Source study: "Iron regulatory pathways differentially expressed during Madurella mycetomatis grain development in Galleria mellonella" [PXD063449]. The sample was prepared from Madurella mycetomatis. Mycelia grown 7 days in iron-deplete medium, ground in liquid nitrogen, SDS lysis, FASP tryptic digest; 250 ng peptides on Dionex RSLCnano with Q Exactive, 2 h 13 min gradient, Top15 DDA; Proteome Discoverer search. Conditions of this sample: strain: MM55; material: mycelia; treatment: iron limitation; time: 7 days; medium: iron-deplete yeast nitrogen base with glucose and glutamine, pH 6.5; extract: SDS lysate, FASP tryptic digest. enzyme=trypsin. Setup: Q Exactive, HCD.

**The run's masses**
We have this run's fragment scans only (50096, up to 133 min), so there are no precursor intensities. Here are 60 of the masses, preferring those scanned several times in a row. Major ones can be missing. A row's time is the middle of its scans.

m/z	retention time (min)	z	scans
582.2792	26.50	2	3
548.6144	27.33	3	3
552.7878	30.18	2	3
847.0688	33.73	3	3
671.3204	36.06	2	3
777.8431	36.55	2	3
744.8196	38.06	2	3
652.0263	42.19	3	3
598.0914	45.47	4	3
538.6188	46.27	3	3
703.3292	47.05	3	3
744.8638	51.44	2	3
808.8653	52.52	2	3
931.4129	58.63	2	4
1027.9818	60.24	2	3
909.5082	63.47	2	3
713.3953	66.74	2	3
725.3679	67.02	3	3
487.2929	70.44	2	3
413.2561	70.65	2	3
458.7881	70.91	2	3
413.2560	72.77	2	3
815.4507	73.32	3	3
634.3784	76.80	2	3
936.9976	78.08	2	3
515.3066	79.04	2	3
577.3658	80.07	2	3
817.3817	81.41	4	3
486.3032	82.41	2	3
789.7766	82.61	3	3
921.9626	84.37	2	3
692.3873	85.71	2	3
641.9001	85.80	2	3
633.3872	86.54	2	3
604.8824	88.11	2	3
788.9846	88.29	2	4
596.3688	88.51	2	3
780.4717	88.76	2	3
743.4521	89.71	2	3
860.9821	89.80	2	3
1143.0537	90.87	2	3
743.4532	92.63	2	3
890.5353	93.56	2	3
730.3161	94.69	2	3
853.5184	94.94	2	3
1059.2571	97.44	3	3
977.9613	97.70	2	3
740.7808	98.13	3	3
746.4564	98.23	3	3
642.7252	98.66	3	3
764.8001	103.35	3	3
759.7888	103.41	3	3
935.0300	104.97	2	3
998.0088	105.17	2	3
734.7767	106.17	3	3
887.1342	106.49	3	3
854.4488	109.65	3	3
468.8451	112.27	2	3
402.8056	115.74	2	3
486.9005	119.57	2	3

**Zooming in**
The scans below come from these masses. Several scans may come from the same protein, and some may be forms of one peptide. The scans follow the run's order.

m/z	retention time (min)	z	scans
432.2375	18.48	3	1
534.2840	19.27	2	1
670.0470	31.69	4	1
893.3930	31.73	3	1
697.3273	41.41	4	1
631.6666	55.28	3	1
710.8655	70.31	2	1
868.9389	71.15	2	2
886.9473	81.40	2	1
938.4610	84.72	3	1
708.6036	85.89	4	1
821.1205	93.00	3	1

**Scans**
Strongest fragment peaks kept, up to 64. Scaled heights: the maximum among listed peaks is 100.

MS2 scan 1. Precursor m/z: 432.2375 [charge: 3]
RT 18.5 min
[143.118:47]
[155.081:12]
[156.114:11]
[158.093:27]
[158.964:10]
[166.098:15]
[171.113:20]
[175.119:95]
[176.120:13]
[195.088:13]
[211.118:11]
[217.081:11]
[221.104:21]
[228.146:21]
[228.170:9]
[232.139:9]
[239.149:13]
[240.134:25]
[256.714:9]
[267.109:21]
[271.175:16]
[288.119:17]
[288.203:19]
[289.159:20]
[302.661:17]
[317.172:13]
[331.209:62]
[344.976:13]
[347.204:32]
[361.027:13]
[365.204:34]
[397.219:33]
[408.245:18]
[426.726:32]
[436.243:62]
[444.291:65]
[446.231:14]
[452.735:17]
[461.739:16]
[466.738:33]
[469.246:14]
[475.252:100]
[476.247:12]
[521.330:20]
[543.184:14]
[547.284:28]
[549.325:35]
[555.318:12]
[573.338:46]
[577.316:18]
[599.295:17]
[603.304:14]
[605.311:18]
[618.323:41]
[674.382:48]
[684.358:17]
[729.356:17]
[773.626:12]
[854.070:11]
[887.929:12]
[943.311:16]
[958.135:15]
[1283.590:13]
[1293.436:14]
Peptide matches:
1. ARHALQATDVGR	near certain, 99%
Peak annotations:
mz,ion
158.09,y1-NH3
175.12,y1
211.12,b2-NH3
228.15,b2
232.14,y2
288.12,internal ATD
331.21,y3
365.20,b3
408.25,a4
436.24,b4
446.23,y4
521.33,a5
547.28,y5
549.33,b5
618.32,y6
729.36,y7-NH3

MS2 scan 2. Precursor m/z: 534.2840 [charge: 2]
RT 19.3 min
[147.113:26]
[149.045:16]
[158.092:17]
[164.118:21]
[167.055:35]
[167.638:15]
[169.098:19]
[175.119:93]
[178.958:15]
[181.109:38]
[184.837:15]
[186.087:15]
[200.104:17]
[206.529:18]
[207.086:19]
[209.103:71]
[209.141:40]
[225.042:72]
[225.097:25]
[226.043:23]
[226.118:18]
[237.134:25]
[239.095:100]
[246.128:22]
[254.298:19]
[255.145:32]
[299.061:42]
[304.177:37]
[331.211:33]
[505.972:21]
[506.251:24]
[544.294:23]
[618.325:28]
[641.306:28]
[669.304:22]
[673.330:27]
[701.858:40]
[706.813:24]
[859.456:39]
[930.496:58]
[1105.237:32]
Against scan 1, this peptide measures about 227.14 Da lighter. Shared peaks include that scan's y1, y3 and y6. Shifted by that mass: that scan's b4 to 209.10 (b2 here).
Peptide matches:
1. HALQATDVGR	likely, 80%
Peak annotations:
mz,ion
158.09,y1-NH3
175.12,y1
181.11,a2
209.10,b2
304.18,b3-H2O
331.21,y3
618.33,y6
859.46,y8
930.50,y9

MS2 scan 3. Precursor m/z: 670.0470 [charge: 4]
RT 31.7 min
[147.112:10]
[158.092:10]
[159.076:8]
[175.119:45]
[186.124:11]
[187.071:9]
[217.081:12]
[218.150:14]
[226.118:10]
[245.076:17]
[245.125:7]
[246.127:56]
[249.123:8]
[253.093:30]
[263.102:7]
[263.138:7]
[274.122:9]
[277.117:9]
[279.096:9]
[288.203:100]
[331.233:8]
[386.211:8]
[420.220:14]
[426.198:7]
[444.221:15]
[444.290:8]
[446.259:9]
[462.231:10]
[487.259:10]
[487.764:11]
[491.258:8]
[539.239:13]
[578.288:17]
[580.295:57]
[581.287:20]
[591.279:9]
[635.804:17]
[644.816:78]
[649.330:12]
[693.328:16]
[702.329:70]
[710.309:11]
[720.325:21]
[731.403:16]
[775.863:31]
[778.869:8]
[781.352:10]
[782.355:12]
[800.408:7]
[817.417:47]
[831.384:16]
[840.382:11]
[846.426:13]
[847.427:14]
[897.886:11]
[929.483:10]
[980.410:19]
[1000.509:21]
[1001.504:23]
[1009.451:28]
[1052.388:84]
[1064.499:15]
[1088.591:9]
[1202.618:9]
Peptide matches:
1. ADKFEEYDEFDEGERPAASASASR	near certain, 99%
Peak annotations:
mz,ion
158.09,y1-NH3
159.08,a2
175.12,y1
187.07,b2
217.08,internal DE-CO
245.08,internal DE
245.13,y2-NH3
249.12,internal FE-CO
263.10,internal FD
277.12,internal FE
279.10,internal YD
420.22,y4
444.22,b4-H2O
462.23,b4
487.26,y10++
487.76,y10++ M+1
491.26,y5
578.29,y6
580.30,y12++
591.28,b5
635.80,y13-H2O++
644.82,y13++
649.33,y7
693.33,y14-H2O++
702.33,y14++
720.33,b6
775.86,y15++
817.42,y9
831.38,y16-H2O++
840.38,y16++
980.41,b8-H2O

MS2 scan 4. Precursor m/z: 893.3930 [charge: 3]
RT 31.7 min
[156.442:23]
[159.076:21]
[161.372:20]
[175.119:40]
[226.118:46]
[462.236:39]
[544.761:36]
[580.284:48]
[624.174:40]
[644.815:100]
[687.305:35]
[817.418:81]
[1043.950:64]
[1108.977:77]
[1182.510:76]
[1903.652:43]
Peptide matches:
1. ADKFEEYDEFDEGERPAASASASR picked at isotope +1	very likely, 90%
Peak annotations:
mz,ion
159.08,a2
175.12,y1
462.24,b4
644.82,y13++
817.42,y9
1043.95,y19++

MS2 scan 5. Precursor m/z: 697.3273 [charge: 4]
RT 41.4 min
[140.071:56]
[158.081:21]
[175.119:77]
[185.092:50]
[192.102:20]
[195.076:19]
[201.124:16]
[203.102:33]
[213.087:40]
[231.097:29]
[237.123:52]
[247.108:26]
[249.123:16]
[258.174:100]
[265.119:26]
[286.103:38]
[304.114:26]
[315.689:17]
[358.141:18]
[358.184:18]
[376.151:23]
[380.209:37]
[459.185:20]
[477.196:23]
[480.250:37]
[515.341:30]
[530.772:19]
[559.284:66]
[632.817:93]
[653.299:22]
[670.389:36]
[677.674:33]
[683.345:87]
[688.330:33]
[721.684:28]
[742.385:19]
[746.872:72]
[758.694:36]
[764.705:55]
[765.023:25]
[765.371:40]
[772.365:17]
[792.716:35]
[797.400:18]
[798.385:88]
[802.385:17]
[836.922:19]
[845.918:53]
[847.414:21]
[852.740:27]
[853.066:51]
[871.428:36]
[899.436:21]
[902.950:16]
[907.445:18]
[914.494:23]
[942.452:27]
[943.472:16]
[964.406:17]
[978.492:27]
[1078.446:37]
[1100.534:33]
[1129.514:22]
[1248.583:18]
Peptide matches:
1. ETYTEDSRNPTVEFGTAEEDALRR	near certain, 99%
Peak annotations:
mz,ion
175.12,y1
201.12,internal TV
203.10,a2
213.09,b2-H2O
231.10,b2
237.12,internal TY-CO
247.11,internal TY-H2O
258.17,y4++
265.12,internal TY
315.69,y5++
358.18,internal SRN
376.15,b3-H2O
380.21,y6++
477.20,b4-H2O
480.25,y8++
515.34,y4
530.77,y9++
559.28,y10++
632.82,y11++
683.35,y18+++
688.33,y12-H2O++
721.68,y19+++
742.39,y6-NH3
746.87,y13++
764.71,y20+++
797.40,y14++
798.39,y21+++
836.92,y15-H2O++
845.92,y15++
852.74,y22+++
871.43,y7-NH3
902.95,y16++
942.45,y8-NH3
964.41,b8-H2O
1078.45,b9-H2O
1100.53,y10-NH3

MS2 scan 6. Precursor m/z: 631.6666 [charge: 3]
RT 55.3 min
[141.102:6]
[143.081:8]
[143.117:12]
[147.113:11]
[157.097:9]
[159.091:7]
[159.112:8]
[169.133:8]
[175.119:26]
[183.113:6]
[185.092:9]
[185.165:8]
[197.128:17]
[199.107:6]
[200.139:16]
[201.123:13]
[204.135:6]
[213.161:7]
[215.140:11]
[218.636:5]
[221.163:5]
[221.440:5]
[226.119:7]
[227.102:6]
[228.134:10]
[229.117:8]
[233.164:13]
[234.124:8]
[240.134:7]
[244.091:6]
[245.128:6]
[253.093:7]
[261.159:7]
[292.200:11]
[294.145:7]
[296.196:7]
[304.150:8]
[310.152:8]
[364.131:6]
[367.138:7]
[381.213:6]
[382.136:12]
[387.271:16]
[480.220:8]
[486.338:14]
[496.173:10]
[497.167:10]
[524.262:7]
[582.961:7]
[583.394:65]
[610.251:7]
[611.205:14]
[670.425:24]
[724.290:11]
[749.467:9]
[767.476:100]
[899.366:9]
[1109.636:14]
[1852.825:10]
Peptide matches:
1. AAFIDEHDNLPSPVVLR	near certain, 99%
Peak annotations:
mz,ion
143.08,b2
157.10,internal PS-CO
169.13,internal PV-CO
175.12,y1
185.09,internal PS
185.17,internal VL-CO
197.13,internal PV
200.14,internal NL-CO
201.12,internal ID-CO
213.16,internal VL
228.13,internal NL
229.12,internal ID
233.16,internal FI-CO
253.09,internal HD
261.16,internal FI
292.20,y5++
296.20,internal PVV
367.14,internal HDN
381.21,internal PSPV
382.14,internal DEH
387.27,y3
480.22,internal HDNL
486.34,y4
497.17,internal DEHD
583.39,y5
670.43,y6
749.47,y7-H2O
767.48,y7
1109.64,y10

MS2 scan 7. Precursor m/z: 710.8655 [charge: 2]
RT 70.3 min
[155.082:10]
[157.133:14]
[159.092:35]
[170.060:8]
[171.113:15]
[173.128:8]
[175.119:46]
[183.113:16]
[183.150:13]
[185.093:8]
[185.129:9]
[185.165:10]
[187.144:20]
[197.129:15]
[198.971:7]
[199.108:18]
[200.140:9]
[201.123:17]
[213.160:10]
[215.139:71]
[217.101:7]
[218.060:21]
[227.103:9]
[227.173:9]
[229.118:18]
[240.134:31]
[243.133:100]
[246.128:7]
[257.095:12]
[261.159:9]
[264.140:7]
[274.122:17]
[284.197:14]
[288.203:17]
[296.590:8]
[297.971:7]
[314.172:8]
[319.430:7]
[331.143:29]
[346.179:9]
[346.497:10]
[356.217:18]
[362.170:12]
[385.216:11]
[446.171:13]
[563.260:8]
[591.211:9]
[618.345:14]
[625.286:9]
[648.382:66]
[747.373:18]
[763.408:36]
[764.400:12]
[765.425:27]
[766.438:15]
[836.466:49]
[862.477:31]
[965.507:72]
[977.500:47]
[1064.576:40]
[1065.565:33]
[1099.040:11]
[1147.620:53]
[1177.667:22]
Peptide matches:
1. LC(cam)GLDVDFVNLR	near certain, 99%
Peak annotations:
mz,ion
175.12,y1
246.13,a2
274.12,b2
288.20,y2
331.14,b3
362.17,internal VDF
385.22,y3-NH3
446.17,internal C(cam)GLD
648.38,y5
763.41,y6
862.48,y7
977.50,y8

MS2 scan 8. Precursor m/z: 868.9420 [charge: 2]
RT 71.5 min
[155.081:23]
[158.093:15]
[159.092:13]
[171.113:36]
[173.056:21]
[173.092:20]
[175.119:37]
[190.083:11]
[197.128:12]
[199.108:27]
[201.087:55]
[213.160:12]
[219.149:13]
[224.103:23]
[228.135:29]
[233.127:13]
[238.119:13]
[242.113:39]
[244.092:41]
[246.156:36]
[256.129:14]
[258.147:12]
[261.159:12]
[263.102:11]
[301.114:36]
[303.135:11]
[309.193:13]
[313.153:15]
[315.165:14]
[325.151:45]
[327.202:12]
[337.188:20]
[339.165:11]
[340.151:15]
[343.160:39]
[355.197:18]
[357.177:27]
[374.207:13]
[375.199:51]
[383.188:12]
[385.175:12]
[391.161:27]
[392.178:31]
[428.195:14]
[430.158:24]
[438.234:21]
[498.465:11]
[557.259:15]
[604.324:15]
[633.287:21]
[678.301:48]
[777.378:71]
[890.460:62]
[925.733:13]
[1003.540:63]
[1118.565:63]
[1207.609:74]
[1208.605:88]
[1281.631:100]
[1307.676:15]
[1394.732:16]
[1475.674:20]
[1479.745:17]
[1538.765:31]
Peptide matches:
1. TPGSIYDLLVTSDEAR	near certain, 99%
Peak annotations:
mz,ion
155.08,internal PG
158.09,y1-NH3
171.11,a2
173.09,internal EA-CO
175.12,y1
199.11,b2
201.09,internal EA
213.16,internal LV
224.10,internal PGS-H2O
228.14,a3
238.12,b3-H2O
242.11,internal PGS
246.16,y2
256.13,b3
315.17,a4
325.15,b4-H2O
343.16,b4
355.20,internal PGSI
375.20,y3
392.18,internal IYD
438.23,b5-H2O
633.29,internal PGSIYD
678.30,y6
777.38,y7
890.46,y8
1003.54,y9
1118.57,y10
1281.63,y11
1394.73,y12
1538.77,y14

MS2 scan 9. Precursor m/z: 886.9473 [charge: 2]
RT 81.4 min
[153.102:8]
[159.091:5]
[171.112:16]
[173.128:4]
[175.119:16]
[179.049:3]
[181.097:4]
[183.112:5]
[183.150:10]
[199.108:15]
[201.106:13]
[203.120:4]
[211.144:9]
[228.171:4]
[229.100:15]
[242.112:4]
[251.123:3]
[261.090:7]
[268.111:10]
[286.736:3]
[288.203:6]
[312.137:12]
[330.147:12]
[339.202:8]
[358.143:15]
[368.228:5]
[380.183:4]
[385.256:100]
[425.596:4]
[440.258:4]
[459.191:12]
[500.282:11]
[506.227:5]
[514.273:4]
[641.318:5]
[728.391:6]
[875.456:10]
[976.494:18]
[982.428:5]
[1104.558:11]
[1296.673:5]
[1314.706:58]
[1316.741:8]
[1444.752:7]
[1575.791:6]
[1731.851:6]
Peptide matches:
1. TPMEPLQTFLDDPLR	near certain, 99%
Peak annotations:
mz,ion
171.11,a2
175.12,y1
181.10,b2-H2O
183.15,internal PL-CO
199.11,b2
201.11,internal PM-CO
211.14,internal PL
229.10,internal PM
261.09,internal ME
288.20,y2
312.14,b3-H2O
330.15,b3
339.20,internal PLQ
358.14,internal PME
368.23,y3-NH3
385.26,y3
459.19,b4
500.28,y4
728.39,y6
875.46,y7
1104.56,y9
1314.71,y11

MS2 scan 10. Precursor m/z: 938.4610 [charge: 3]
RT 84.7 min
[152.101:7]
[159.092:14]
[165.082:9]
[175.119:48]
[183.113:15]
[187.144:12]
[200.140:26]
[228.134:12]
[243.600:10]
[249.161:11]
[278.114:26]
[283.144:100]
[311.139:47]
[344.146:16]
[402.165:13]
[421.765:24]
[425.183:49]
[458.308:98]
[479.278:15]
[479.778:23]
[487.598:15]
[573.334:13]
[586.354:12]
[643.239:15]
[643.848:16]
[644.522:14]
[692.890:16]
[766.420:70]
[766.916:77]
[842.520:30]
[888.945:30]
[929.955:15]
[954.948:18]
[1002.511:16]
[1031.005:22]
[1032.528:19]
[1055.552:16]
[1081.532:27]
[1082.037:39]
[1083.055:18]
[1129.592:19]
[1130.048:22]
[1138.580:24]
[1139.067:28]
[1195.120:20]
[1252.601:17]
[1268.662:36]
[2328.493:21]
Peptide matches:
1. FYNLNTGEVEDFVGGVDDLRDGLIR	near certain, 99%
Peak annotations:
mz,ion
175.12,y1
200.14,internal NL-CO
228.13,internal NL
278.11,internal YN
283.14,a2
311.14,b2
344.15,internal VED
402.17,internal NTGE
421.77,y7++
425.18,b3
458.31,y4
479.28,y8++
573.33,y5
692.89,y13++
766.42,y14++
766.92,y14++ M+1
842.52,y7
1002.51,y18++
1031.01,y19++
1055.55,y9-NH3
1081.53,y20++
1082.04,y20++ M+1
1130.05,y21-NH3++
1195.12,y22++
1268.66,y12-NH3

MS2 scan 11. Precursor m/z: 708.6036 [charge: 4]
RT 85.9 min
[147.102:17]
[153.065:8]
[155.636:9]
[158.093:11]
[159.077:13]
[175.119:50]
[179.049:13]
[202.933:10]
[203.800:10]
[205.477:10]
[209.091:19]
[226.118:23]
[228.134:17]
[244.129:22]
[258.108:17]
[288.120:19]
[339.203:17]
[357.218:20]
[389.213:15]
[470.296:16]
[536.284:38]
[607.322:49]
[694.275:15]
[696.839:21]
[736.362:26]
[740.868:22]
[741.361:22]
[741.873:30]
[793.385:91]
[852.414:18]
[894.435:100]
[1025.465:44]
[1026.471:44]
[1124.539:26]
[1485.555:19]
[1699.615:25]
Peptide matches:
1. DKLLGVDSHDIDTAINVMTGEAFVDR	near certain, 99%
Peak annotations:
mz,ion
158.09,y1-NH3
159.08,internal TG
175.12,y1
226.12,b2-H2O
228.13,internal IN
244.13,b2
258.11,internal GEA
288.12,internal DTA
339.20,b3-H2O
357.22,b3
389.21,y3
470.30,b4
536.28,y4
607.32,y5
696.84,b13-NH3++
736.36,y6
740.87,b14++
793.39,y7
894.44,y8
1025.47,y9
1026.47,y9 M+1
1124.54,y10

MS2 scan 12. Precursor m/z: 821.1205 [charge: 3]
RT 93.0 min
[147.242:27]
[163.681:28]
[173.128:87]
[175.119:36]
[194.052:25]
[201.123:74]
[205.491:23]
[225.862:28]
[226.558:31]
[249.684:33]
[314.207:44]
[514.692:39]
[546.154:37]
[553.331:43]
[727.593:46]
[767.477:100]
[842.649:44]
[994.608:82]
Peptide matches:
1. SLLLAAAAFIDEHDNLPSPVVLR	toss-up, 60%
Peak annotations:
mz,ion
173.13,a2
175.12,y1
201.12,b2
314.21,b3
767.48,y7
994.61,y9

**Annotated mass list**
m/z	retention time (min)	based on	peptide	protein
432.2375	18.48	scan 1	ARHALQATDVGR	CCA tRNA nucleotidyltransferase, mitochondrial (A0A175W1M1)
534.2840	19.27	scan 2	HALQATDVGR (uncertain)	CCA tRNA nucleotidyltransferase, mitochondrial (A0A175W1M1), if the peptide is right
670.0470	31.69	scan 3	ADKFEEYDEFDEGERPAASASASR	Epsin-3 (A0A175W6T0)
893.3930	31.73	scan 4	ADKFEEYDEFDEGERPAASASASR picked at isotope +1	Epsin-3 (A0A175W6T0)
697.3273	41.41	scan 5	ETYTEDSRNPTVEFGTAEEDALRR	CCA tRNA nucleotidyltransferase, mitochondrial (A0A175W1M1)
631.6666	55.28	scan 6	AAFIDEHDNLPSPVVLR	CCA tRNA nucleotidyltransferase, mitochondrial (A0A175W1M1)
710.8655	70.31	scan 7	LC(cam)GLDVDFVNLR	CCA tRNA nucleotidyltransferase, mitochondrial (A0A175W1M1)
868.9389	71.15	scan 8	TPGSIYDLLVTSDEAR	CCA tRNA nucleotidyltransferase, mitochondrial (A0A175W1M1)
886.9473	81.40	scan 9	TPMEPLQTFLDDPLR	CCA tRNA nucleotidyltransferase, mitochondrial (A0A175W1M1)
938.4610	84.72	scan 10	FYNLNTGEVEDFVGGVDDLRDGLIR	CCA tRNA nucleotidyltransferase, mitochondrial (A0A175W1M1)
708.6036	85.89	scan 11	DKLLGVDSHDIDTAINVMTGEAFVDR	CCA tRNA nucleotidyltransferase, mitochondrial (A0A175W1M1)
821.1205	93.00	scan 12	SLLLAAAAFIDEHDNLPSPVVLR (uncertain)	CCA tRNA nucleotidyltransferase, mitochondrial (A0A175W1M1), if the peptide is right

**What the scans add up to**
- Scans 1, 5, 6, 7, 8, 9, 10 and 11: 8 peptides of CCA tRNA nucleotidyltransferase, mitochondrial (MMYC01_205244, A0A175W1M1). These scans cover residues 27-43, 51-76, 88-99, 120-131, 133-156, 164-203 and 305-320 of its 997 residues. Scans 2 and 12 may belong here too.